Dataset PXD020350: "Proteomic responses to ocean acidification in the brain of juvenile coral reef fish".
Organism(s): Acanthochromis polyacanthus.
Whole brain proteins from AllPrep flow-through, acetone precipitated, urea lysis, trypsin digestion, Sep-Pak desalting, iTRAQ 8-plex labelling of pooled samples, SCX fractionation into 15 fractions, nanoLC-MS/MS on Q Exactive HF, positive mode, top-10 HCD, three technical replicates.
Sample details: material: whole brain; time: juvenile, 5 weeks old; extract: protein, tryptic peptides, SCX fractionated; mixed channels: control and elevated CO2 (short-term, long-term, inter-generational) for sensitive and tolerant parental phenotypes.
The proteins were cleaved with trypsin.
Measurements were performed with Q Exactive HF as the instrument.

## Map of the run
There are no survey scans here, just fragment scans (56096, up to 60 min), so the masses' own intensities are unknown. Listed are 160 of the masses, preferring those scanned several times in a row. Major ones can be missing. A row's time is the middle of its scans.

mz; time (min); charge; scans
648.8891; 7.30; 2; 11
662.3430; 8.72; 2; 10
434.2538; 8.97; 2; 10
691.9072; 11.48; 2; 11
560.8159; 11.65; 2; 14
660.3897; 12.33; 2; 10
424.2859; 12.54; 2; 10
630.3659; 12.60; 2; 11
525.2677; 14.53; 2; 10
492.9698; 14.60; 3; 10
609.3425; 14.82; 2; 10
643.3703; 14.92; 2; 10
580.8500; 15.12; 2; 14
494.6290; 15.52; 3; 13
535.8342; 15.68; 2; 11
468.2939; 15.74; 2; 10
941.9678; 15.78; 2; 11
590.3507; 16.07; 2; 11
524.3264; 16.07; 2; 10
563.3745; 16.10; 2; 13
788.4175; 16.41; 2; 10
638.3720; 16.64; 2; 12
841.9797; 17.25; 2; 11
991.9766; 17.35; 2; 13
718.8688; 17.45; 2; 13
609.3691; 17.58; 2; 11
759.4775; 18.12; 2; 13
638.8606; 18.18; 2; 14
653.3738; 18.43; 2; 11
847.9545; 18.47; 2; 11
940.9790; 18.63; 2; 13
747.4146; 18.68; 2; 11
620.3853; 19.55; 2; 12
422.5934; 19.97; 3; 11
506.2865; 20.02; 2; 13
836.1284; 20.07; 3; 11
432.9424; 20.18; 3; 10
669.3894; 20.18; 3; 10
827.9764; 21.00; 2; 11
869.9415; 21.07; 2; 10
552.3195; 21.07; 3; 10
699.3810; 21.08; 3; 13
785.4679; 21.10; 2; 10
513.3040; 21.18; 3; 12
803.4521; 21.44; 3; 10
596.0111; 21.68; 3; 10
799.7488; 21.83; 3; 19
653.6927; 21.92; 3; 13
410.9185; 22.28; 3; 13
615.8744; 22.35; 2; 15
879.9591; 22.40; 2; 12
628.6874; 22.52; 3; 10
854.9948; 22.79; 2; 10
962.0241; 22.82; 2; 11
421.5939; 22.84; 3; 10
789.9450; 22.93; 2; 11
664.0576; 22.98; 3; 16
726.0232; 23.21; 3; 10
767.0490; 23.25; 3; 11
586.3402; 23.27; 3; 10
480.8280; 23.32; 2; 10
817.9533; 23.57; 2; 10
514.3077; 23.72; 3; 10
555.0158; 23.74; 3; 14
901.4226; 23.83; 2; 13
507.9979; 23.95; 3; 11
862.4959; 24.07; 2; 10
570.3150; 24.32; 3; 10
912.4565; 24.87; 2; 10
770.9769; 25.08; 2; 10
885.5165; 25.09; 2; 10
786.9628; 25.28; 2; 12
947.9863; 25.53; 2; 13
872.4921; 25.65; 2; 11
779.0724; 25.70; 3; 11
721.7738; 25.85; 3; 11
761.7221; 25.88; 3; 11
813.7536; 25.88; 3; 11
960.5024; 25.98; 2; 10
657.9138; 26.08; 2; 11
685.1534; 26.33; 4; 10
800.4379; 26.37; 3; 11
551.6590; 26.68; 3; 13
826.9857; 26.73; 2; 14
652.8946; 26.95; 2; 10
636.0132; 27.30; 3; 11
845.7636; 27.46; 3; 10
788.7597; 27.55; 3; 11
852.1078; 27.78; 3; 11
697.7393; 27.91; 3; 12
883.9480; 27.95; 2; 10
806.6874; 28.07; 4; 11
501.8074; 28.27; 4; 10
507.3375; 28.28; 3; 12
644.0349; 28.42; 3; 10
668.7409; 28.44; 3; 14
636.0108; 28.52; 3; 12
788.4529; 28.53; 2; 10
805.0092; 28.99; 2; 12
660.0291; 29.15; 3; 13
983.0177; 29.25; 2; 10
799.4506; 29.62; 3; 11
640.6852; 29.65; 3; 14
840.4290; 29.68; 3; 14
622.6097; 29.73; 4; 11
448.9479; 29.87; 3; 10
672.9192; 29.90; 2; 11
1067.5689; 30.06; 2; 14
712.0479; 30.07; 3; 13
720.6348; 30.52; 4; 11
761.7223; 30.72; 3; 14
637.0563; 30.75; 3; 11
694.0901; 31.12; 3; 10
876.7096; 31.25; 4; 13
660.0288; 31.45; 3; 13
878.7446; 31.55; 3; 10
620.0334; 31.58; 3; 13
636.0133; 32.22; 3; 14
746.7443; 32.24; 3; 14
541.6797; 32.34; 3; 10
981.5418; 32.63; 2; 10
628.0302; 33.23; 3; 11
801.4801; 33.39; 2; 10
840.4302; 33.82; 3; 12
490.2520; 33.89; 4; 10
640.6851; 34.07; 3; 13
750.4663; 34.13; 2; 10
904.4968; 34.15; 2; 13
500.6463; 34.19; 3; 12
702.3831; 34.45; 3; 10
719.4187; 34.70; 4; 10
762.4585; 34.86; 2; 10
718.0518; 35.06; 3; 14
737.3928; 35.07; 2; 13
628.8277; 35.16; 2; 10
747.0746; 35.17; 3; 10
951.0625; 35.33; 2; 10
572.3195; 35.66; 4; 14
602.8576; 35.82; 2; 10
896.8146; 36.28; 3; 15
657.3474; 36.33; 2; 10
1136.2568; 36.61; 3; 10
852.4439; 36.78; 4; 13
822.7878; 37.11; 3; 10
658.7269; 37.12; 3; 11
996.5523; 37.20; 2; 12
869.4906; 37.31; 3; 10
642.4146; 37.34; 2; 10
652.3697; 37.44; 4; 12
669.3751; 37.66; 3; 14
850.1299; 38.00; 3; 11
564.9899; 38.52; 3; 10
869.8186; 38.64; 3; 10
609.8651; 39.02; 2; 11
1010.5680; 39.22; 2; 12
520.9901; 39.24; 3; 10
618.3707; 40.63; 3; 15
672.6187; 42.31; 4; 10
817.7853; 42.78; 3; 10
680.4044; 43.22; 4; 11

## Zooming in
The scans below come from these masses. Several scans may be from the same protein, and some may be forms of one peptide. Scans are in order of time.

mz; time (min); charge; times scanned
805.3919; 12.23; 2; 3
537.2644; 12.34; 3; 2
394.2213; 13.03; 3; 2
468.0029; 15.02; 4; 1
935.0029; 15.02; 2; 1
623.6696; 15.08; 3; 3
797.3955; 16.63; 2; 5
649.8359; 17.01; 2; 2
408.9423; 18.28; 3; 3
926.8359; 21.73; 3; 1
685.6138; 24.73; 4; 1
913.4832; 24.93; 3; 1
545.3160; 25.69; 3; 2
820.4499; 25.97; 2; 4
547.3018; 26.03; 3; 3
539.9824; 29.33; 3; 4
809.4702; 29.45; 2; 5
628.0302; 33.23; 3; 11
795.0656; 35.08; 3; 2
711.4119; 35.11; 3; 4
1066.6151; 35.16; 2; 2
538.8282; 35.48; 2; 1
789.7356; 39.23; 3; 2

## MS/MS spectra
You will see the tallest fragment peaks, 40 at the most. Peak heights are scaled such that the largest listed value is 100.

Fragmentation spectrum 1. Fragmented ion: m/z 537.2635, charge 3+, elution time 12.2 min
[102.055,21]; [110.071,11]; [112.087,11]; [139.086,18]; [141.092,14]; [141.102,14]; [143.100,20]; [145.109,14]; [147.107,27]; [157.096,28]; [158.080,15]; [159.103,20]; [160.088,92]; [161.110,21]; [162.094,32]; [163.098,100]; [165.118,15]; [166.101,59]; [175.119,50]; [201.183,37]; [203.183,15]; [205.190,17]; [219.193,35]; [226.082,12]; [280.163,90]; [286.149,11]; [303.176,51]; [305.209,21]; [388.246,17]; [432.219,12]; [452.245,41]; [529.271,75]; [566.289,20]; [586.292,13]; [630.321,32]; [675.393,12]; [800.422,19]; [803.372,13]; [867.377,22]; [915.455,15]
Fragment assignments: 175.119: y1 +R, 303.176: y2 +Q, 432.219: y3 +E, 529.271: y4 +P, 630.321: y5 +T, 800.422: y7 +GL, 915.455: y8 +D, 452.245: b1 +[+304.2054]-M[+15.9949], 566.289: b2 +N, 867.377: b5 +EDG, 286.149: y2-NH3, 102.055: immonium E, 112.087: immonium R-NH3, 305.209: intact tag
Top candidate: [+304.2054]-M[+15.9949]NEDGLTPEQR (prob. 99%)
Protein: Visinin-like protein 1 (A0A3Q1GUI0)

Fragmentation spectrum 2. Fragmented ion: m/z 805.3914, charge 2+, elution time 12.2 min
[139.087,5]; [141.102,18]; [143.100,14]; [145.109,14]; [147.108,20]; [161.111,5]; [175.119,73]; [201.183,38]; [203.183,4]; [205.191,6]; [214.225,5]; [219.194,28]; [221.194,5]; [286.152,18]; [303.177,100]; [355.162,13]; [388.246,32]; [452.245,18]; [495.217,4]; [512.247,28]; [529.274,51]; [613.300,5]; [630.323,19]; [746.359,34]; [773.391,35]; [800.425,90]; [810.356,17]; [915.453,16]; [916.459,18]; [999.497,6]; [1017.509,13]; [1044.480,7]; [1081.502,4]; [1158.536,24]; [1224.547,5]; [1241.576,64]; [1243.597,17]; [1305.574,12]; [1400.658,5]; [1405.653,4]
The same neutral mass as scan 1, at another charge and at about the same time. Recurring here: scan 1's b1, y1, y2, y4, y5, y7 and y8.
Fragment assignments: 175.119: y1 +R, 303.177: y2 +Q, 529.274: y4 +PE, 630.323: y5 +T, 800.425: y7 +GL, 915.453: y8 +D, 1044.480: y9 +E, 1158.536: y10 +N, 452.245: b1 +[+304.2054]-M[+15.9949], 810.356: b4 +NED, 1081.502: b7 +GLT, 286.152: y2-NH3, 512.247: y4-NH3, 613.300: y5-NH3, 746.359: b4-CH4SO, 1017.509: b7-CH4SO, 773.391: precursor-CH4SO++, 355.162: int PEQ
Top candidate: [+304.2054]-M[+15.9949]NEDGLTPEQR (prob. 99%)
Protein: Visinin-like protein 1 (A0A3Q1GUI0)

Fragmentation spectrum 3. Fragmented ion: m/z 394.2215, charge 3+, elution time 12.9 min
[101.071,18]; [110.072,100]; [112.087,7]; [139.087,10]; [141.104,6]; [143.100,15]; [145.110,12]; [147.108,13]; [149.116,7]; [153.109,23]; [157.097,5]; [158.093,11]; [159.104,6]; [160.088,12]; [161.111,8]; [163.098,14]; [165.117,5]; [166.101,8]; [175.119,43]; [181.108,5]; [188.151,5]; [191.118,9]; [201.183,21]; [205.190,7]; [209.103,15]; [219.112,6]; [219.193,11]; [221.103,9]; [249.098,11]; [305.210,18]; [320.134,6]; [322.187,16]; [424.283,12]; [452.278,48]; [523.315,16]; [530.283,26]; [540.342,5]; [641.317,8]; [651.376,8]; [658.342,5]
Fragment assignments: 175.119: y1 +R, 322.187: y2 +F, 530.283: y4 +HA, 658.342: y5 +Q, 452.278: b1 +[+304.2054]-F, 523.315: b2 +A, 651.376: b3 +Q, 158.093: y1-NH3, 641.317: y5-NH3, 424.283: a1, 181.108: int HA-CO, 191.118: int AF-CO, 209.103: int HA, 219.112: int AF, 101.071: immonium Q, 110.072: immonium H, 112.087: immonium R-NH3, 305.210: intact tag
Top candidate: [+304.2054]-FAQHAFR (prob. 99%)
Protein: Visinin-like protein 1 (A0A3Q1GUI0)

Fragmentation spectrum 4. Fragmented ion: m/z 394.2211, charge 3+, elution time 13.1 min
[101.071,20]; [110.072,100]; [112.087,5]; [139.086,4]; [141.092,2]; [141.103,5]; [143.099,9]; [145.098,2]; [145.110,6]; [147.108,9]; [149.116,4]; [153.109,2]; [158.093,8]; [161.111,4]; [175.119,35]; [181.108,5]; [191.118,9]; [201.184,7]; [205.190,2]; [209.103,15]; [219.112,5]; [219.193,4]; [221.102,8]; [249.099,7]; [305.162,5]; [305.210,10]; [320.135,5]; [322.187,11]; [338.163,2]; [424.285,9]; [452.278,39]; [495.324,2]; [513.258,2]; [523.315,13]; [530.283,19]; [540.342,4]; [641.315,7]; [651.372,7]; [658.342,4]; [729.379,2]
The same precursor as scan 3 and at about the same time. Recurring here: that scan's b1, b2, b3, y1, y2, y4 and y5.
Fragment assignments: 175.119: y1 +R, 322.187: y2 +F, 530.283: y4 +HA, 658.342: y5 +Q, 729.379: y6 +A, 452.278: b1 +[+304.2054]-F, 523.315: b2 +A, 651.372: b3 +Q, 158.093: y1-NH3, 305.162: y2-NH3, 513.258: y4-NH3, 641.315: y5-NH3, 424.285: a1, 495.324: a2, 181.108: int HA-CO, 191.118: int AF-CO, 209.103: int HA, 219.112: int AF, 101.071: immonium Q, 110.072: immonium H, 112.087: immonium R-NH3, 305.210: intact tag
Top candidate: [+304.2054]-FAQHAFR (prob. 99%)
Protein: Visinin-like protein 1 (A0A3Q1GUI0)

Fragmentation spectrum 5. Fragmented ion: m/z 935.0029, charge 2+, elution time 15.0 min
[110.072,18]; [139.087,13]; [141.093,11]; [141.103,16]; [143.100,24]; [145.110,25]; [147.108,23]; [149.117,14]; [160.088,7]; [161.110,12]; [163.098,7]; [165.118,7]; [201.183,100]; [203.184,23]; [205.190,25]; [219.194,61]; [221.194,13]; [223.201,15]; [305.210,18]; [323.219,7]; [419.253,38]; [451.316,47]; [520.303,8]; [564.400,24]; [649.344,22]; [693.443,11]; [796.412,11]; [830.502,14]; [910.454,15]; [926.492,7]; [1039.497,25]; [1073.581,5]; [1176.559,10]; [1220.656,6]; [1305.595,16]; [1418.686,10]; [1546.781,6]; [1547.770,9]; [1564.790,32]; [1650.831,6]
Fragment assignments: 451.316: y1 +K[+304.2054], 564.400: y2 +L, 693.443: y3 +E, 830.502: y4 +H, 1073.581: y6 +NE, 1220.656: y7 +F, 419.253: b1 +[+304.2054]-N, 520.303: b2 +T, 649.344: b3 +E, 796.412: b4 +F, 910.454: b5 +N, 1039.497: b6 +E, 1176.559: b7 +H, 1305.595: b8 +E, 1418.686: b9 +L, 926.492: precursor-NH3++, 110.072: immonium H, 305.210: intact tag
Top candidate: [+304.2054]-NTEFNEHELK[+304.2054] (prob. 99%)
Protein: Visinin-like protein 1 (A0A3Q1GUI0)

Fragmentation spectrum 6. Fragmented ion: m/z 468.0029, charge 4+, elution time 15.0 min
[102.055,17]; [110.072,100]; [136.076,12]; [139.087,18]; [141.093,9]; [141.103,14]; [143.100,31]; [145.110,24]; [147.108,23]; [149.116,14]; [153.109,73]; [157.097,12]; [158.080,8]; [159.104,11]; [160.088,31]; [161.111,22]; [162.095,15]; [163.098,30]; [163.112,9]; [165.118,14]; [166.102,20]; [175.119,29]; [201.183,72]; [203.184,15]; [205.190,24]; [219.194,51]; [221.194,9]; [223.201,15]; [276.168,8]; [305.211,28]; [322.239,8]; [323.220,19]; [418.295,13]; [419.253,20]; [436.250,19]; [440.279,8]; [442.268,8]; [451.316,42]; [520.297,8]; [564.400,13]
The same neutral mass as scan 5, in a different charge state and at about the same time. The peaks in common include that scan's b1, b2, y1 and y2.
Fragment assignments: 451.316: y1 +K[+304.2054], 564.400: y2 +L, 419.253: b1 +[+304.2054]-N, 520.297: b2 +T, 102.055: immonium E, 110.072: immonium H, 305.211: intact tag
Top candidate: [+304.2054]-NTEFNEHELK[+304.2054] (prob. 90%)
Protein: Visinin-like protein 1 (A0A3Q1GUI0)

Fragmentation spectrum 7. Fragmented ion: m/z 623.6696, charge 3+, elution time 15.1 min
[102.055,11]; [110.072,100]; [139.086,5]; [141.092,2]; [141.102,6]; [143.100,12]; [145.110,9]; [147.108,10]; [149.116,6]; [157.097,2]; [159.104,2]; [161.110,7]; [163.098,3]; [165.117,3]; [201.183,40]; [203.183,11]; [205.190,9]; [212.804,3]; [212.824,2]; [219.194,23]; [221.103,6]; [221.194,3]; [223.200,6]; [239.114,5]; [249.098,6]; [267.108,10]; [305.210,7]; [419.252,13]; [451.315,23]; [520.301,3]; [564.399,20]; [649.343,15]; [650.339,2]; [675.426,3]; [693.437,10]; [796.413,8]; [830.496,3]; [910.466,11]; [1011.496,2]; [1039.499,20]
The same neutral mass as scan 5, at another charge and at about the same time. Shared peaks include scan 5's b3, b4, b5, b6, y1, y2, y3 and y4.
Fragment assignments: 451.315: y1 +K[+304.2054], 564.399: y2 +L, 693.437: y3 +E, 830.496: y4 +H, 419.252: b1 +[+304.2054]-N, 520.301: b2 +T, 649.343: b3 +E, 796.413: b4 +F, 910.466: b5 +N, 1039.499: b6 +E, 675.426: y3-H2O, 1011.496: a6, 239.114: int EH-CO, 249.098: int EH-H2O, 267.108: int EH, 102.055: immonium E, 110.072: immonium H, 305.210: intact tag
Top candidate: [+304.2054]-NTEFNEHELK[+304.2054] (prob. 99%)
Protein: Visinin-like protein 1 (A0A3Q1GUI0)

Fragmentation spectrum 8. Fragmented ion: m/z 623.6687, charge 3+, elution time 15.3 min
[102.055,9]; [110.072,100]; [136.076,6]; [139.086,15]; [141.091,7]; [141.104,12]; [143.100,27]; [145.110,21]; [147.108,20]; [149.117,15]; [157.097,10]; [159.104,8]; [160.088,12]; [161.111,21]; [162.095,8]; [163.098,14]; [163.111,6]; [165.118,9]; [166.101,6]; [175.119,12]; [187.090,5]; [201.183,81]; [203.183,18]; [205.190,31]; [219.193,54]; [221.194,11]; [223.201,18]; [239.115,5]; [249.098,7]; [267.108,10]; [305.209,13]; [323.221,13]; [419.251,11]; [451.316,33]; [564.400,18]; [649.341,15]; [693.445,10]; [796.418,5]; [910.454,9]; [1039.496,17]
The same neutral mass as scan 6, at another charge and at about the same time. The peaks in common include that scan's b1, y1 and y2.
Fragment assignments: 451.316: y1 +K[+304.2054], 564.400: y2 +L, 693.445: y3 +E, 419.251: b1 +[+304.2054]-N, 649.341: b3 +TE, 796.418: b4 +F, 910.454: b5 +N, 1039.496: b6 +E, 102.055: immonium E, 110.072: immonium H, 305.209: intact tag
Top candidate: [+304.2054]-NTEFNEHELK[+304.2054] (prob. 99%)
Protein: Visinin-like protein 1 (A0A3Q1GUI0)

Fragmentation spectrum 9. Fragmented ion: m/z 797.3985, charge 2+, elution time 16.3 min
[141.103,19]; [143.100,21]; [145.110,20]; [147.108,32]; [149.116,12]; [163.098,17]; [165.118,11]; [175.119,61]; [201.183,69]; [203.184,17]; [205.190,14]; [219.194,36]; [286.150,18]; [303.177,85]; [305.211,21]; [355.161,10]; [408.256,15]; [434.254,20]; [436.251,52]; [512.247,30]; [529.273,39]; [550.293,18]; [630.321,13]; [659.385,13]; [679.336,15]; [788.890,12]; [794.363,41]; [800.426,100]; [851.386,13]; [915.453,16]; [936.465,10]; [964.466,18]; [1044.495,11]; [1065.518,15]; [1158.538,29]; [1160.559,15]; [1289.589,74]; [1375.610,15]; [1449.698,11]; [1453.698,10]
Compared with scan 2, this peptide measures about 15.99 Da lighter. Recurring here: that scan's y1, y2, y4, y5, y7, y8, y9 and y10. Moved by the same mass: that scan's b1 to 436.251, b4 to 794.363, b7 to 1065.518.
Fragment assignments: 175.119: y1 +R, 303.177: y2 +Q, 529.273: y4 +PE, 630.321: y5 +T, 800.426: y7 +GL, 915.453: y8 +D, 1044.495: y9 +E, 1158.538: y10 +N, 436.251: b1 +[+304.2054]-M, 550.293: b2 +N, 679.336: b3 +E, 794.363: b4 +D, 851.386: b5 +G, 964.466: b6 +L, 1065.518: b7 +T, 286.150: y2-NH3, 512.247: y4-NH3, 408.256: a1, 355.161: int PEQ, 305.211: intact tag
Top candidate: [+304.2054]-MNEDGLTPEQR (prob. 99%)
Protein: Visinin-like protein 1 (A0A3Q1GUI0)

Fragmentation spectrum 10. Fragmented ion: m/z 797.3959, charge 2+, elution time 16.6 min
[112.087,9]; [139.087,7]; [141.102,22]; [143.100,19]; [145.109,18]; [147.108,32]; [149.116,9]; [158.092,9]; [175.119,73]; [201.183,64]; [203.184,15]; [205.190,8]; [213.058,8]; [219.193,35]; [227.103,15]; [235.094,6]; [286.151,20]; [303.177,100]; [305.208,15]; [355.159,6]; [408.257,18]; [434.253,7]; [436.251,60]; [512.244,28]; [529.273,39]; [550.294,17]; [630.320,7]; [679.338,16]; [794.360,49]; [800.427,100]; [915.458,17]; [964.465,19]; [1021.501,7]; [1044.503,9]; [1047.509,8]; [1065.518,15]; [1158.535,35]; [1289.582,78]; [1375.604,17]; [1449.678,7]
The same precursor as scan 9 and at about the same time. The peaks in common include that scan's y1, y2, y4, y5, y7, y8, y9 and y10.
Fragment assignments: 175.119: y1 +R, 303.177: y2 +Q, 529.273: y4 +PE, 630.320: y5 +T, 800.427: y7 +GL, 915.458: y8 +D, 1044.503: y9 +E, 1158.535: y10 +N, 436.251: b1 +[+304.2054]-M, 550.294: b2 +N, 679.338: b3 +E, 794.360: b4 +D, 964.465: b6 +GL, 1065.518: b7 +T, 158.092: y1-NH3, 286.151: y2-NH3, 512.244: y4-NH3, 1047.509: b7-H2O, 408.257: a1, 227.103: int PE, 355.159: int PEQ, 112.087: immonium R-NH3
Top candidate: [+304.2054]-MNEDGLTPEQR (prob. 99%)
Protein: Visinin-like protein 1 (A0A3Q1GUI0)

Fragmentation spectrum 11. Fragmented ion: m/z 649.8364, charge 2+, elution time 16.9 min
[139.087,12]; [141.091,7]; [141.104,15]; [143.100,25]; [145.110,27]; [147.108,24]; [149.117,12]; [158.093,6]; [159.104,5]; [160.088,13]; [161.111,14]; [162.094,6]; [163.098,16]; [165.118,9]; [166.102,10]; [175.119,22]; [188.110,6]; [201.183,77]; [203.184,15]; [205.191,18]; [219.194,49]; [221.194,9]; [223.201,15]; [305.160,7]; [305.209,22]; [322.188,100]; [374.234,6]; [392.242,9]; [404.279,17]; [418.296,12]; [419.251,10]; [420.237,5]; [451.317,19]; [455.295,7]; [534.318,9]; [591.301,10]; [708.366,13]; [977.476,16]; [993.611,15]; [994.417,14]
Fragment assignments: 175.119: y1 +R, 322.188: y2 +F, 708.366: y6, 419.251: b1 +[+304.2054]-N, 591.301: b3 +GD, 977.476: b7, 158.093: y1-NH3, 305.160: y2-NH3, 305.209: intact tag
Top candidate: [+304.2054]-NGDGTIDFR (prob. 99%)
Protein: Visinin-like protein 1 (A0A3Q1GUI0)

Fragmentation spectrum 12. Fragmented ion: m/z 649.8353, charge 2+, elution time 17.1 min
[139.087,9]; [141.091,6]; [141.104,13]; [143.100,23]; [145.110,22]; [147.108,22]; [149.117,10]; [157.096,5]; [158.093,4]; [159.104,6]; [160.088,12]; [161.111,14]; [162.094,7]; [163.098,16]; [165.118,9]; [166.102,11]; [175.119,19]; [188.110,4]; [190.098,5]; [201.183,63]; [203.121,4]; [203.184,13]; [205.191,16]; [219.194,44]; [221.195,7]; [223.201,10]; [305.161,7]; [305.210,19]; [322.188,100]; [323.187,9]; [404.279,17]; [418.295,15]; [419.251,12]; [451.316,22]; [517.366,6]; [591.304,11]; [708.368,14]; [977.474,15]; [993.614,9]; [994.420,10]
Same precursor as scan 11 and at about the same time. Recurring here: that scan's b1, b3, y1, y2 and y6.
Fragment assignments: 175.119: y1 +R, 322.188: y2 +F, 708.368: y6, 419.251: b1 +[+304.2054]-N, 591.304: b3 +GD, 158.093: y1-NH3, 305.161: y2-NH3
Top candidate: [+304.2054]-NGDGTIDFR (prob. 99%)
Protein: Visinin-like protein 1 (A0A3Q1GUI0)

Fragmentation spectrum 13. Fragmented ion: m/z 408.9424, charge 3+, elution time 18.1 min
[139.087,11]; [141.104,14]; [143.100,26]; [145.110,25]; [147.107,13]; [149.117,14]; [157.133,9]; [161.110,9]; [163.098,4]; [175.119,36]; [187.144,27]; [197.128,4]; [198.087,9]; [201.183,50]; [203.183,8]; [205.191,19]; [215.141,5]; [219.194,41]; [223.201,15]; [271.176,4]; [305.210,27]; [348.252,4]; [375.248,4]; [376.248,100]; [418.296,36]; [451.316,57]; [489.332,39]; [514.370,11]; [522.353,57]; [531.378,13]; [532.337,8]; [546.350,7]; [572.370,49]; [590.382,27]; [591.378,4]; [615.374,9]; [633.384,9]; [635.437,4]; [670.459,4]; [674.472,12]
Fragment assignments: no ion series assigned
Top candidate: unassigned

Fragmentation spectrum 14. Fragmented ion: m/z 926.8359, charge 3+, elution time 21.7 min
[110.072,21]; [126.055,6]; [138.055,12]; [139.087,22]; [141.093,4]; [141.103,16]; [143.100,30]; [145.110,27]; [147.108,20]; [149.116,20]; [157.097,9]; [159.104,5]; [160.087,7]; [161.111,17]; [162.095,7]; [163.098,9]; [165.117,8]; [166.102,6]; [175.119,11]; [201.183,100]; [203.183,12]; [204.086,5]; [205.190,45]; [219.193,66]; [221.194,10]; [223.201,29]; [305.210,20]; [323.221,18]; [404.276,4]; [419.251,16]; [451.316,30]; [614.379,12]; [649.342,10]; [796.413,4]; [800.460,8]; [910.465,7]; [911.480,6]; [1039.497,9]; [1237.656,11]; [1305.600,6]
Against scan 5, this peptide measures about 909.49 Da heavier. The peaks in common include scan 5's b1, b3, b4, b5, b6, b8 and y1.
Fragment assignments: 451.316: y1 +K[+304.2054], 614.379: y2 +Y, 800.460: y3 +W, 419.251: b1 +[+304.2054]-N, 649.342: b3 +TE, 796.413: b4 +F, 910.465: b5 +N, 1039.497: b6 +E, 1305.600: b8 +HE, 911.480: y4-NH3, 110.072: immonium H, 305.210: intact tag
Top candidate: [+304.2054]-NTEFNEHELK[+304.2054]QWYK[+304.2054] (prob. 99%)
Protein: Visinin-like protein 1 (A0A3Q1GUI0)

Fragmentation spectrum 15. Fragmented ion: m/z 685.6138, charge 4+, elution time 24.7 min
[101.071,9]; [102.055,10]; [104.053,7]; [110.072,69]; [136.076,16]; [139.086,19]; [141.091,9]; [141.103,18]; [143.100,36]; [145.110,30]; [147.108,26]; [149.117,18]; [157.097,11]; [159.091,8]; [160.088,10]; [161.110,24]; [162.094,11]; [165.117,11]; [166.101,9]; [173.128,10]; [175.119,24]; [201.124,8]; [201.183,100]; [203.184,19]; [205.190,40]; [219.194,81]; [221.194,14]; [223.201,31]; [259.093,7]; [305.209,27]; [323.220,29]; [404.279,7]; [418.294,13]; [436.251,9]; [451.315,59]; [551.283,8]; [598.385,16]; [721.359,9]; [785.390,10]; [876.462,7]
Fragment assignments: 451.315: y1 +K[+304.2054], 598.385: y2 +F, 436.251: b1 +[+304.2054]-M, 551.283: b2 +D, 721.359: b7++, 785.390: b8++ +Q, 101.071: immonium Q, 102.055: immonium E, 104.053: immonium M, 305.209: intact tag
Top candidate: [+304.2054]-MDK[+304.2054]NNDDQISLEEFK[+304.2054] at M+1 (prob. 80%)
Protein: Visinin-like protein 1 (A0A3Q1GUI0), if the peptide is right

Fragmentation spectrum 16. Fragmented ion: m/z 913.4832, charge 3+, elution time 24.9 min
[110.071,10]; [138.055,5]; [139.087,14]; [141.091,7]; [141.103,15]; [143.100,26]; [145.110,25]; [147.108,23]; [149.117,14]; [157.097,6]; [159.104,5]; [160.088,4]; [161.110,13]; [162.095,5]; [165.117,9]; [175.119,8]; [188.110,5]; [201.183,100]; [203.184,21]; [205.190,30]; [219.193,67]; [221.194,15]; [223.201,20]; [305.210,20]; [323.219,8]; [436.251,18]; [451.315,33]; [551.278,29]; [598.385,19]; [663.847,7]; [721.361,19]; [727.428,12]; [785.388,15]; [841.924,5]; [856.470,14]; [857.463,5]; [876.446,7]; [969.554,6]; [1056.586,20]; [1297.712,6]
Fragment assignments: 451.315: y1 +K[+304.2054], 598.385: y2 +F, 727.428: y3 +E, 856.470: y4 +E, 969.554: y5 +L, 1056.586: y6 +S, 1297.712: y8 +QI, 436.251: b1 +[+304.2054]-M, 551.278: b2 +D, 663.847: b6++, 721.361: b7++ +D, 785.388: b8++ +Q, 841.924: b9++ +I, 876.446: b10-H2O++, 305.210: intact tag
Top candidate: [+304.2054]-MDK[+304.2054]NNDDQISLEEFK[+304.2054] (prob. 99%)
Protein: Visinin-like protein 1 (A0A3Q1GUI0)

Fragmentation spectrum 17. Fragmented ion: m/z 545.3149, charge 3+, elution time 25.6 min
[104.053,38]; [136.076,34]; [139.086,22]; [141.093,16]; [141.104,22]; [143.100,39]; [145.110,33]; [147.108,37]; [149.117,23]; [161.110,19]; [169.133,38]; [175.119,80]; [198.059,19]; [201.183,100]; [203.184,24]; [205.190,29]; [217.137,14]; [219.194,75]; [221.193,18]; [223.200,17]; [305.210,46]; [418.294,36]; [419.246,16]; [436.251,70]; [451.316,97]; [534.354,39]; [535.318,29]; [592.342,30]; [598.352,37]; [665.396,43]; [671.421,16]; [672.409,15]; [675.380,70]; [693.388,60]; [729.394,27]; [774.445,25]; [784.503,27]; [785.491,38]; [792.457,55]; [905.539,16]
Fragment assignments: 451.316: y1 +K[+304.2054], 598.352: y2 +M[+15.9949], 729.394: y3 +M, 436.251: b1 +[+304.2054]-M, 535.318: b2 +V, 592.342: b3 +G, 693.388: b4 +T, 792.457: b5 +V, 905.539: b6 +I, 534.354: y2-CH4SO, 675.380: b4-H2O, 774.445: b5-H2O, 665.396: a4, 104.053: immonium M, 305.210: intact tag
Top candidate: [+304.2054]-MVGTVIMM[+15.9949]K[+304.2054] (prob. 98%)
Protein: Visinin-like protein 1 (A0A3Q1GUI0)

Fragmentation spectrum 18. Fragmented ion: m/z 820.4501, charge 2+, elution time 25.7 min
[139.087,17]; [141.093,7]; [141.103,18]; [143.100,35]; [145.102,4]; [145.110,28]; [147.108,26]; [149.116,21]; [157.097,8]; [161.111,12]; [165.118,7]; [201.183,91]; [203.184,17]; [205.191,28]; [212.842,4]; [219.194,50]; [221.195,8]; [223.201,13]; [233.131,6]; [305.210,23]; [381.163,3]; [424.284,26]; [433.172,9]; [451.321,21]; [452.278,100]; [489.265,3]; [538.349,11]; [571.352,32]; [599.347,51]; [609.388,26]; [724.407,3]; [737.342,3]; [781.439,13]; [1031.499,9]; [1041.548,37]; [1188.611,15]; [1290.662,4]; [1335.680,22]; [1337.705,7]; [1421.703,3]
Fragment assignments: 451.321: y1 +K[+304.2054], 538.349: y2 +S, 609.388: y3 +A, 724.407: y4 +D, 781.439: y5 +G, 1041.548: y7 +PY, 1188.611: y8 +F, 452.278: b1 +[+304.2054]-F, 599.347: b2 +F, 1031.499: b6, 424.284: a1, 571.352: a2, 433.172: int PYGD, 305.210: intact tag
Top candidate: [+304.2054]-FFPYGDASK[+304.2054] (prob. 99%)
Protein: Visinin-like protein 1 (A0A3Q1GUI0)

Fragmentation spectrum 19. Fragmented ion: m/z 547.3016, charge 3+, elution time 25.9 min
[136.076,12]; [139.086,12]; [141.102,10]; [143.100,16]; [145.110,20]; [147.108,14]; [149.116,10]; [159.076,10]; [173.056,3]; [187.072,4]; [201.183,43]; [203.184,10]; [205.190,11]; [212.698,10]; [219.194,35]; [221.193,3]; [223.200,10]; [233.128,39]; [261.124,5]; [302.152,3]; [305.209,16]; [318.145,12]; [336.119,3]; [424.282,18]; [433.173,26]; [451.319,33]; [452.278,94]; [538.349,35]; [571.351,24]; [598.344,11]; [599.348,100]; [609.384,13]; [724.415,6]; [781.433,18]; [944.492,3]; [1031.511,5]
Same neutral mass as scan 18, in a different charge state and at about the same time. Recurring here: scan 18's b1, b2, b6, y1, y2, y3, y4 and y5.
Fragment assignments: 451.319: y1 +K[+304.2054], 538.349: y2 +S, 609.384: y3 +A, 724.415: y4 +D, 781.433: y5 +G, 944.492: y6 +Y, 452.278: b1 +[+304.2054]-F, 599.348: b2 +F, 1031.511: b6, 424.282: a1, 571.351: a2, 159.076: int AS, 173.056: int GD, 187.072: int DA, 233.128: int PY-CO, 261.124: int PY, 318.145: int PYG, 336.119: int YGD, 433.173: int PYGD, 136.076: immonium Y, 305.209: intact tag
Top candidate: [+304.2054]-FFPYGDASK[+304.2054] (prob. 99%)
Protein: Visinin-like protein 1 (A0A3Q1GUI0)

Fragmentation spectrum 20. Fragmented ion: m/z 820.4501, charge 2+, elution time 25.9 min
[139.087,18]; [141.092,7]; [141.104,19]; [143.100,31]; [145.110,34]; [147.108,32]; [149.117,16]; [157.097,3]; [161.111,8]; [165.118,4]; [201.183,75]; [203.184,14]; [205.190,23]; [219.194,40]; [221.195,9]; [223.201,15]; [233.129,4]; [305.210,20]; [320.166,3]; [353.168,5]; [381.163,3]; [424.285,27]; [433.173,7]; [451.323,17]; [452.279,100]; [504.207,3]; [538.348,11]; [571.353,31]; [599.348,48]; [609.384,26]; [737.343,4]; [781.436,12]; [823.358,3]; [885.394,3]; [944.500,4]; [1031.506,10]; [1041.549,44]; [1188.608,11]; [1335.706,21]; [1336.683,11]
The same precursor as scan 18 and at about the same time. Recurring here: that scan's b2, b6, y1, y2, y3, y5, y7 and y8.
Fragment assignments: 451.323: y1 +K[+304.2054], 538.348: y2 +S, 609.384: y3 +A, 781.436: y5 +GD, 944.500: y6 +Y, 1041.549: y7 +P, 1188.608: y8 +F, 452.279: b1 +[+304.2054]-F, 599.348: b2 +F, 1031.506: b6, 424.285: a1, 571.353: a2, 433.173: int PYGD, 504.207: int PYGDA, 305.210: intact tag
Top candidate: [+304.2054]-FFPYGDASK[+304.2054] (prob. 99%)
Protein: Visinin-like protein 1 (A0A3Q1GUI0)

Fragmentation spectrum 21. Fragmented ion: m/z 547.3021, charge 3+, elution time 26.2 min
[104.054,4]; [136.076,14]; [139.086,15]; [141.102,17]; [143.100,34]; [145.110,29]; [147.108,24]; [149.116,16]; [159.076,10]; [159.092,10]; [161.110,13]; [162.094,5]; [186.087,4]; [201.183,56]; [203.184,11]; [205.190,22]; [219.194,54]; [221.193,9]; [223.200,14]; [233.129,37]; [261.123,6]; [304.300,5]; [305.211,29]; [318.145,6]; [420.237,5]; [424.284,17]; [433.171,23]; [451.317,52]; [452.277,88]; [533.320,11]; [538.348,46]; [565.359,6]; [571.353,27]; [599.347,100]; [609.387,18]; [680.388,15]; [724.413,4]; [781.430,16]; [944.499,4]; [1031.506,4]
Same neutral mass as scan 18, at another charge. The peaks in common include that scan's b1, b2, b6, y1, y2, y3, y4 and y5.
Fragment assignments: 451.317: y1 +K[+304.2054], 538.348: y2 +S, 609.387: y3 +A, 724.413: y4 +D, 781.430: y5 +G, 944.499: y6 +Y, 452.277: b1 +[+304.2054]-F, 599.347: b2 +F, 1031.506: b6, 424.284: a1, 571.353: a2, 159.076: int AS, 233.129: int PY-CO, 261.123: int PY, 318.145: int PYG, 433.171: int PYGD, 136.076: immonium Y, 305.211: intact tag
Top candidate: [+304.2054]-FFPYGDASK[+304.2054] (prob. 99%)
Protein: Visinin-like protein 1 (A0A3Q1GUI0)

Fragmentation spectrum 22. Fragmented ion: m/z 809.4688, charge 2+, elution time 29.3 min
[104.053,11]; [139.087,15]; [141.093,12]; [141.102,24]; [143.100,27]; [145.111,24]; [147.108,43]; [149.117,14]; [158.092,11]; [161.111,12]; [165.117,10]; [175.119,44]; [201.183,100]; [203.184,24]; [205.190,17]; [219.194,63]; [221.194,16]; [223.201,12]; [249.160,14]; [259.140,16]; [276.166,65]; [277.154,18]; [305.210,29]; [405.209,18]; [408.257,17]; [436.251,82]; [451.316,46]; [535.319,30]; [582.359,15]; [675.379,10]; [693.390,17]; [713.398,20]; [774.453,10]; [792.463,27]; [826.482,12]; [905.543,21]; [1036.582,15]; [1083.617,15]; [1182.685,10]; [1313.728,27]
Against scan 17, the neutral mass is about 16.00 Da lighter. Shared peaks include that scan's b1, b2, b4, b5, b6 and y1. Shifted by that mass: scan 17's y2 to 582.359, y3 to 713.398.
Fragment assignments: 451.316: y1 +K[+304.2054], 582.359: y2 +M, 713.398: y3 +M, 826.482: y4 +I, 1083.617: y7 +GTV, 1182.685: y8 +V, 436.251: b1 +[+304.2054]-M, 535.319: b2 +V, 693.390: b4 +GT, 792.463: b5 +V, 905.543: b6 +I, 1036.582: b7 +M, 675.379: b4-H2O, 774.453: b5-H2O, 408.257: a1, 104.053: immonium M, 305.210: intact tag
Top candidate: [+304.2054]-MVGTVIMMK[+304.2054] (prob. 99%)
Protein: Visinin-like protein 1 (A0A3Q1GUI0)

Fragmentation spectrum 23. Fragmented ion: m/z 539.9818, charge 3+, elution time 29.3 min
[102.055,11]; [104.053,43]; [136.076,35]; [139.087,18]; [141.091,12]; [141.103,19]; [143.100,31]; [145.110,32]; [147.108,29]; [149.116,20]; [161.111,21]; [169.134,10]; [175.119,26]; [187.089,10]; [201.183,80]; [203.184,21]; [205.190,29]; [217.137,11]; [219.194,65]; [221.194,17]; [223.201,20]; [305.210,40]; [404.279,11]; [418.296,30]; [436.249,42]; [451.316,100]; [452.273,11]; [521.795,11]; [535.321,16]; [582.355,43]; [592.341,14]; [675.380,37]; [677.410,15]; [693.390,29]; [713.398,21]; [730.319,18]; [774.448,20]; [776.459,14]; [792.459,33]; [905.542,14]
The same neutral mass as scan 22, in a different charge state and at about the same time. The peaks in common include that scan's b1, b2, b4, b5, b6, y1, y2 and y3.
Fragment assignments: 451.316: y1 +K[+304.2054], 582.355: y2 +M, 713.398: y3 +M, 436.249: b1 +[+304.2054]-M, 535.321: b2 +V, 592.341: b3 +G, 693.390: b4 +T, 792.459: b5 +V, 905.542: b6 +I, 675.380: b4-H2O, 774.448: b5-H2O, 104.053: immonium M, 305.210: intact tag
Top candidate: [+304.2054]-MVGTVIMMK[+304.2054] (prob. 99%)
Protein: Visinin-like protein 1 (A0A3Q1GUI0)

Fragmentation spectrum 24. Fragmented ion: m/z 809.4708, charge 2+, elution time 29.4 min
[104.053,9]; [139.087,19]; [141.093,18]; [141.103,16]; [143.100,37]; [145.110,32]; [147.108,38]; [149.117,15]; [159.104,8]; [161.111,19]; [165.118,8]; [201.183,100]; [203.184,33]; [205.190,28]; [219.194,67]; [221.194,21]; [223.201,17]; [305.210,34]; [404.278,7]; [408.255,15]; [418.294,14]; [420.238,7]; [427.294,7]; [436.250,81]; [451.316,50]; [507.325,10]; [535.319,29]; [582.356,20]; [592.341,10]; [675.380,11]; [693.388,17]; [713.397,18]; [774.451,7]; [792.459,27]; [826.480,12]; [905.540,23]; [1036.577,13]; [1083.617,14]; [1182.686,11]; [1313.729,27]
The same neutral mass as scan 23, in a different charge state and at about the same time. The peaks in common include that scan's b2, b3, b4, b5, b6, y1, y2 and y3.
Fragment assignments: 451.316: y1 +K[+304.2054], 582.356: y2 +M, 713.397: y3 +M, 826.480: y4 +I, 1083.617: y7 +GTV, 1182.686: y8 +V, 436.250: b1 +[+304.2054]-M, 535.319: b2 +V, 592.341: b3 +G, 693.388: b4 +T, 792.459: b5 +V, 905.540: b6 +I, 1036.577: b7 +M, 675.380: b4-H2O, 774.451: b5-H2O, 408.255: a1, 507.325: a2, 104.053: immonium M, 305.210: intact tag
Top candidate: [+304.2054]-MVGTVIMMK[+304.2054] (prob. 99%)
Protein: Visinin-like protein 1 (A0A3Q1GUI0)

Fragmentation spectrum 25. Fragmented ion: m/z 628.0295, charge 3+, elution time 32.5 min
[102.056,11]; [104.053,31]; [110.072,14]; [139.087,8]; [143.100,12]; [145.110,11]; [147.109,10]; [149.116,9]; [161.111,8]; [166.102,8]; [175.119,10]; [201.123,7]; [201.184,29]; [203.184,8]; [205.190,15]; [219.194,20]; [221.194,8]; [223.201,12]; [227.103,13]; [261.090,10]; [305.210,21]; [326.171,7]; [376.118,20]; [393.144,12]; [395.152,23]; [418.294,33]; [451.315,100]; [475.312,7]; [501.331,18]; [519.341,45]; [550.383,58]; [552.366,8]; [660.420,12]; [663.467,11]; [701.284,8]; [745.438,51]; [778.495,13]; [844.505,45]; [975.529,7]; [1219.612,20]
Fragment assignments: 451.315: y1 +K[+304.2054], 550.383: y2 +V, 663.467: y3 +L, 778.495: y4 +D, 418.294: b1 +[+304.2054]-L, 519.341: b2 +T, 745.438: b4 +PE, 844.505: b5 +V, 1219.612: b8 +MED, 501.331: b2-H2O, 227.103: int PE, 261.090: int ME, 326.171: int PEV, 376.118: int MED, 102.056: immonium E, 104.053: immonium M, 305.210: intact tag
Top candidate: [+304.2054]-LTPEVMEDLVK[+304.2054] (prob. 99%)
Protein: Visinin-like protein 1 (A0A3Q1GUI0)

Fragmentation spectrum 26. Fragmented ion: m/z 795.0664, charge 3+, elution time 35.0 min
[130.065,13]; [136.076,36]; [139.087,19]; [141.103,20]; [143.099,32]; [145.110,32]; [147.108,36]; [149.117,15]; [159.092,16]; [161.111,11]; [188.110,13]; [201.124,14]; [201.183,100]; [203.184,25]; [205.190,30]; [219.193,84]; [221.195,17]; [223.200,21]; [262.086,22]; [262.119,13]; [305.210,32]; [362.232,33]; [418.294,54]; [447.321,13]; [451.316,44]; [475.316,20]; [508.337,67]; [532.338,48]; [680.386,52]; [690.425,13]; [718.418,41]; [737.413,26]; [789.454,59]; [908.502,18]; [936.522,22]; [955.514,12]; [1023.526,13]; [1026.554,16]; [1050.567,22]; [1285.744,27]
Fragment assignments: 451.316: y1 +K[+304.2054], 508.337: y2 +G, 680.386: y4 +GD, 908.502: y6 +LD, 1023.526: y7 +D, 418.294: b1 +[+304.2054]-L, 532.338: b2 +N, 718.418: b3 +W, 789.454: b4 +A, 936.522: b5 +F, 1050.567: b6 +N, 690.425: a3, 262.086: int NM[+15.9949], 262.119: int FN, 136.076: immonium Y, 159.092: immonium W, 305.210: intact tag
Top candidate: [+304.2054]-LNWAFNM[+15.9949]YDLDGDGK[+304.2054] (prob. 99%)
Protein: Visinin-like protein 1 (A0A3Q1GUI0)

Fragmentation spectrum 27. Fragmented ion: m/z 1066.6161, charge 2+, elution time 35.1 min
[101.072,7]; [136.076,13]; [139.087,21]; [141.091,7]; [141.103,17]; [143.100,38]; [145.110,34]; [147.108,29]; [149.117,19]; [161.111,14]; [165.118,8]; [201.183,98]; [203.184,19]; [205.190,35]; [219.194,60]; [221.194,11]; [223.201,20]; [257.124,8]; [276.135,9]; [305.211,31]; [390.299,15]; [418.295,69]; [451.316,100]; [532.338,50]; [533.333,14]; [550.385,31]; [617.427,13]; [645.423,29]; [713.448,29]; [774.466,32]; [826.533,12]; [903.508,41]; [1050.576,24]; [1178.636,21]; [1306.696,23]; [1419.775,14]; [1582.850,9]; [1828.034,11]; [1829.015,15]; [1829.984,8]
Fragment assignments: 451.316: y1 +K[+304.2054], 550.385: y2 +V, 713.448: y3 +Y, 826.533: y4 +L, 418.295: b1 +[+304.2054]-L, 532.338: b2 +N, 645.423: b3 +L, 774.466: b4 +E, 903.508: b5 +E, 1050.576: b6 +F, 1178.636: b7 +Q, 1306.696: b8 +Q, 1419.775: b9 +L, 1582.850: b10 +Y, 390.299: a1, 617.427: a3, 257.124: int QQ, 276.135: int FQ, 101.072: immonium Q, 136.076: immonium Y, 305.211: intact tag
Top candidate: [+304.2054]-LNLEEFQQLYVK[+304.2054] (prob. 99%)
Protein: Visinin-like protein 1 (A0A3Q1GUI0)

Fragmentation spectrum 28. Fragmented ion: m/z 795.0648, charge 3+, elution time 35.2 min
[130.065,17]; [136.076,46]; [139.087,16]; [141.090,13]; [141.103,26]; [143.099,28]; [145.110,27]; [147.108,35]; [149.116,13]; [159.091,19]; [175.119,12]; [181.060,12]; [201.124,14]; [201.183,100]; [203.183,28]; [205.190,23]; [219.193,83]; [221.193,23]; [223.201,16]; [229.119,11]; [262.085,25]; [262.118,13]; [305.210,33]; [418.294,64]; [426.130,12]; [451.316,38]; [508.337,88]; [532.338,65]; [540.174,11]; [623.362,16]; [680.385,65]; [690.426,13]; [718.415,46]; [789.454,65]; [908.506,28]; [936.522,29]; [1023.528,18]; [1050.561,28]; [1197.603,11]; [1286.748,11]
Same precursor as scan 26 and at about the same time. Shared peaks include that scan's b3, b4, b5, b6, y1, y2, y4 and y7.
Fragment assignments: 451.316: y1 +K[+304.2054], 508.337: y2 +G, 623.362: y3 +D, 680.385: y4 +G, 1023.528: y7 +DLD, 418.294: b1 +[+304.2054]-L, 532.338: b2 +N, 718.415: b3 +W, 789.454: b4 +A, 936.522: b5 +F, 1050.561: b6 +N, 1197.603: b7 +M[+15.9949], 690.426: a3, 201.124: int DL-CO, 229.119: int DL, 262.085: int NM[+15.9949], 262.118: int FN, 426.130: int M[+15.9949]YD, 540.174: int NM[+15.9949]YD, 136.076: immonium Y, 159.091: immonium W, 305.210: intact tag
Top candidate: [+304.2054]-LNWAFNM[+15.9949]YDLDGDGK[+304.2054] (prob. 99%)
Protein: Visinin-like protein 1 (A0A3Q1GUI0)

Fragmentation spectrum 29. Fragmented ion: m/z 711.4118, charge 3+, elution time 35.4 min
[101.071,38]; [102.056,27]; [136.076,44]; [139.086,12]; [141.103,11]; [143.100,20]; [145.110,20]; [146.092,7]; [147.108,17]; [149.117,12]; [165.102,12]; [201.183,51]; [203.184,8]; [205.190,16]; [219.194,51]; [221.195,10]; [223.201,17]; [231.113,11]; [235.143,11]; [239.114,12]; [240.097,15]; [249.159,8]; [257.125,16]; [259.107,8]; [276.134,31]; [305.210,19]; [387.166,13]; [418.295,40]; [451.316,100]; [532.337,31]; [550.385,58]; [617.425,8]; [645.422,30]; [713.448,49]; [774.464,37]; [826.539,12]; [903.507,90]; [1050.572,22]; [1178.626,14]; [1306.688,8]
The same neutral mass as scan 27, in a different charge state and at about the same time. Recurring here: scan 27's b5, b6, b7, b8, y1, y2, y3 and y4.
Fragment assignments: 451.316: y1 +K[+304.2054], 550.385: y2 +V, 713.448: y3 +Y, 826.539: y4 +L, 418.295: b1 +[+304.2054]-L, 532.337: b2 +N, 645.422: b3 +L, 774.464: b4 +E, 903.507: b5 +E, 1050.572: b6 +F, 1178.626: b7 +Q, 1306.688: b8 +Q, 617.425: a3, 257.125: int QQ, 276.134: int FQ, 101.071: immonium Q, 102.056: immonium E, 136.076: immonium Y, 305.210: intact tag
Top candidate: [+304.2054]-LNLEEFQQLYVK[+304.2054] (prob. 99%)
Protein: Visinin-like protein 1 (A0A3Q1GUI0)

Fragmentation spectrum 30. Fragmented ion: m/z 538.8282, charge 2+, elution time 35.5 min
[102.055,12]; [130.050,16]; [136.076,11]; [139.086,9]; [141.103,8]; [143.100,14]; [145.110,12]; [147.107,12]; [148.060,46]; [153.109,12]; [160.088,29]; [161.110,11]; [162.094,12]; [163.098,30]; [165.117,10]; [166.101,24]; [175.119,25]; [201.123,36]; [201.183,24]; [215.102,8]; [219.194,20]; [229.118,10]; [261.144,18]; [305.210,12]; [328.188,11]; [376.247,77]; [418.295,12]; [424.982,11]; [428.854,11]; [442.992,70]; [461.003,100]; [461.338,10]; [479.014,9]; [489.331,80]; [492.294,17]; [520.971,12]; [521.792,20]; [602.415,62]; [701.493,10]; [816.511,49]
Fragment assignments: no ion series assigned
Top candidate: no confident match

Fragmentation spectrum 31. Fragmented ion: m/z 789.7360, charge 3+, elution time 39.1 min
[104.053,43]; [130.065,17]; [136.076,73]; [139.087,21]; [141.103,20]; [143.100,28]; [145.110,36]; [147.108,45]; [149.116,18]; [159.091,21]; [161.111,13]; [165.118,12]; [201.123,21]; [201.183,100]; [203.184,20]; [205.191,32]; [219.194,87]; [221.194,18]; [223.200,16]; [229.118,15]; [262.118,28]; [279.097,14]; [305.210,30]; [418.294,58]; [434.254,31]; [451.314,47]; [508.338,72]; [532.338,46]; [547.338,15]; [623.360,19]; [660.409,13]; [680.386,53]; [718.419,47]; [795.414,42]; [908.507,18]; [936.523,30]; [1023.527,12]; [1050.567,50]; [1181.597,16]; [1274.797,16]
Compared with scan 28, the neutral mass is about 15.99 Da lighter. The peaks in common include scan 28's b3, b5, b6, y1, y2, y3, y4 and y7. Moved by the same mass: scan 28's b7 to 1181.597.
Fragment assignments: 451.314: y1 +K[+304.2054], 508.338: y2 +G, 623.360: y3 +D, 680.386: y4 +G, 795.414: y5 +D, 908.507: y6 +L, 1023.527: y7 +D, 418.294: b1 +[+304.2054]-L, 532.338: b2 +N, 718.419: b3 +W, 936.523: b5 +AF, 1050.567: b6 +N, 1181.597: b7 +M, 201.123: int DL-CO, 229.118: int DL, 262.118: int FN, 279.097: int YD, 104.053: immonium M, 136.076: immonium Y, 159.091: immonium W, 305.210: intact tag
Top candidate: [+304.2054]-LNWAFNMYDLDGDGK[+304.2054] (prob. 99%)
Protein: Visinin-like protein 1 (A0A3Q1GUI0)

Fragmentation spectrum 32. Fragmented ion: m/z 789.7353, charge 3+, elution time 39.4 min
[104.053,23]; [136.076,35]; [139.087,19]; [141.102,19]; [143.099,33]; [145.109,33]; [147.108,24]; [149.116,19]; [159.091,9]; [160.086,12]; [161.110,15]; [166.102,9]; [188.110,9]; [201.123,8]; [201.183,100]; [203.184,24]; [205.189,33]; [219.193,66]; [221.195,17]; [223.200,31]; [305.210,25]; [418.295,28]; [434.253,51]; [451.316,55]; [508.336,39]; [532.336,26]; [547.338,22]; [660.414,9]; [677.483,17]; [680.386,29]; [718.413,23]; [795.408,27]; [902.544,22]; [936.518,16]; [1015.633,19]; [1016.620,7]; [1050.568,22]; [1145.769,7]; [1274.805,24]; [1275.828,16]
Same precursor as scan 31 and at about the same time. The peaks in common include that scan's b2, b3, b5, b6, y1, y2, y4 and y5.
Fragment assignments: 451.316: y1 +K[+304.2054], 508.336: y2 +G, 680.386: y4 +GD, 795.408: y5 +D, 418.295: b1 +[+304.2054]-L, 532.336: b2 +N, 718.413: b3 +W, 936.518: b5 +AF, 1050.568: b6 +N, 104.053: immonium M, 136.076: immonium Y, 159.091: immonium W, 305.210: intact tag
Top candidate: [+304.2054]-LNWAFNMYDLDGDGK[+304.2054] (prob. 99%)
Protein: Visinin-like protein 1 (A0A3Q1GUI0)

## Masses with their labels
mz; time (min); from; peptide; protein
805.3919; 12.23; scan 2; [+304.2054]-M[+15.9949]NEDGLTPEQR; Visinin-like protein 1 (A0A3Q1GUI0)
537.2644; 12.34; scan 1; [+304.2054]-M[+15.9949]NEDGLTPEQR; Visinin-like protein 1 (A0A3Q1GUI0)
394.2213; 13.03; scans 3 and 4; [+304.2054]-FAQHAFR; Visinin-like protein 1 (A0A3Q1GUI0)
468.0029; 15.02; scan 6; [+304.2054]-NTEFNEHELK[+304.2054]; Visinin-like protein 1 (A0A3Q1GUI0)
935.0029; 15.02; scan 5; [+304.2054]-NTEFNEHELK[+304.2054]; Visinin-like protein 1 (A0A3Q1GUI0)
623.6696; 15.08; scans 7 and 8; [+304.2054]-NTEFNEHELK[+304.2054]; Visinin-like protein 1 (A0A3Q1GUI0)
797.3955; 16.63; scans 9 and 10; [+304.2054]-MNEDGLTPEQR; Visinin-like protein 1 (A0A3Q1GUI0)
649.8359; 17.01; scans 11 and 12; [+304.2054]-NGDGTIDFR; Visinin-like protein 1 (A0A3Q1GUI0)
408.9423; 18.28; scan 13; unknown; -
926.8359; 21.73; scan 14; [+304.2054]-NTEFNEHELK[+304.2054]QWYK[+304.2054]; Visinin-like protein 1 (A0A3Q1GUI0)
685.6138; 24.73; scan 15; [+304.2054]-MDK[+304.2054]NNDDQISLEEFK[+304.2054] at M+1 (uncertain); Visinin-like protein 1 (A0A3Q1GUI0), if the peptide is right
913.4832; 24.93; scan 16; [+304.2054]-MDK[+304.2054]NNDDQISLEEFK[+304.2054]; Visinin-like protein 1 (A0A3Q1GUI0)
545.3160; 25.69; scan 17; [+304.2054]-MVGTVIMM[+15.9949]K[+304.2054]; Visinin-like protein 1 (A0A3Q1GUI0)
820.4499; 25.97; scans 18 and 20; [+304.2054]-FFPYGDASK[+304.2054]; Visinin-like protein 1 (A0A3Q1GUI0)
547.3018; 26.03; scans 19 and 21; [+304.2054]-FFPYGDASK[+304.2054]; Visinin-like protein 1 (A0A3Q1GUI0)
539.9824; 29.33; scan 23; [+304.2054]-MVGTVIMMK[+304.2054]; Visinin-like protein 1 (A0A3Q1GUI0)
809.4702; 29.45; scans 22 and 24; [+304.2054]-MVGTVIMMK[+304.2054]; Visinin-like protein 1 (A0A3Q1GUI0)
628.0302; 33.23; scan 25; [+304.2054]-LTPEVMEDLVK[+304.2054]; Visinin-like protein 1 (A0A3Q1GUI0)
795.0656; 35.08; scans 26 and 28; [+304.2054]-LNWAFNM[+15.9949]YDLDGDGK[+304.2054]; Visinin-like protein 1 (A0A3Q1GUI0)
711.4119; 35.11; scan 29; [+304.2054]-LNLEEFQQLYVK[+304.2054]; Visinin-like protein 1 (A0A3Q1GUI0)
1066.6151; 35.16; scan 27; [+304.2054]-LNLEEFQQLYVK[+304.2054]; Visinin-like protein 1 (A0A3Q1GUI0)
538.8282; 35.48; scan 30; unknown; -
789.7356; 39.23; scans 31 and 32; [+304.2054]-LNWAFNMYDLDGDGK[+304.2054]; Visinin-like protein 1 (A0A3Q1GUI0)

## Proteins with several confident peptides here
- Scans 1, 2, 3, 4, 5, 6, 7, 8, 9, 10, 11, 12, 14, 16, 17, 18, 19, 20, 21, 22, 23, 24, 25, 26, 27, 28, 29, 31 and 32: 11 peptides of Visinin-like protein 1 (A0A3Q1GUI0). These scans cover residues 21-45, 56-83, 88-96, 114-128, 144-163 and 171-185 of its 204 residues. Scan 15 may belong here too.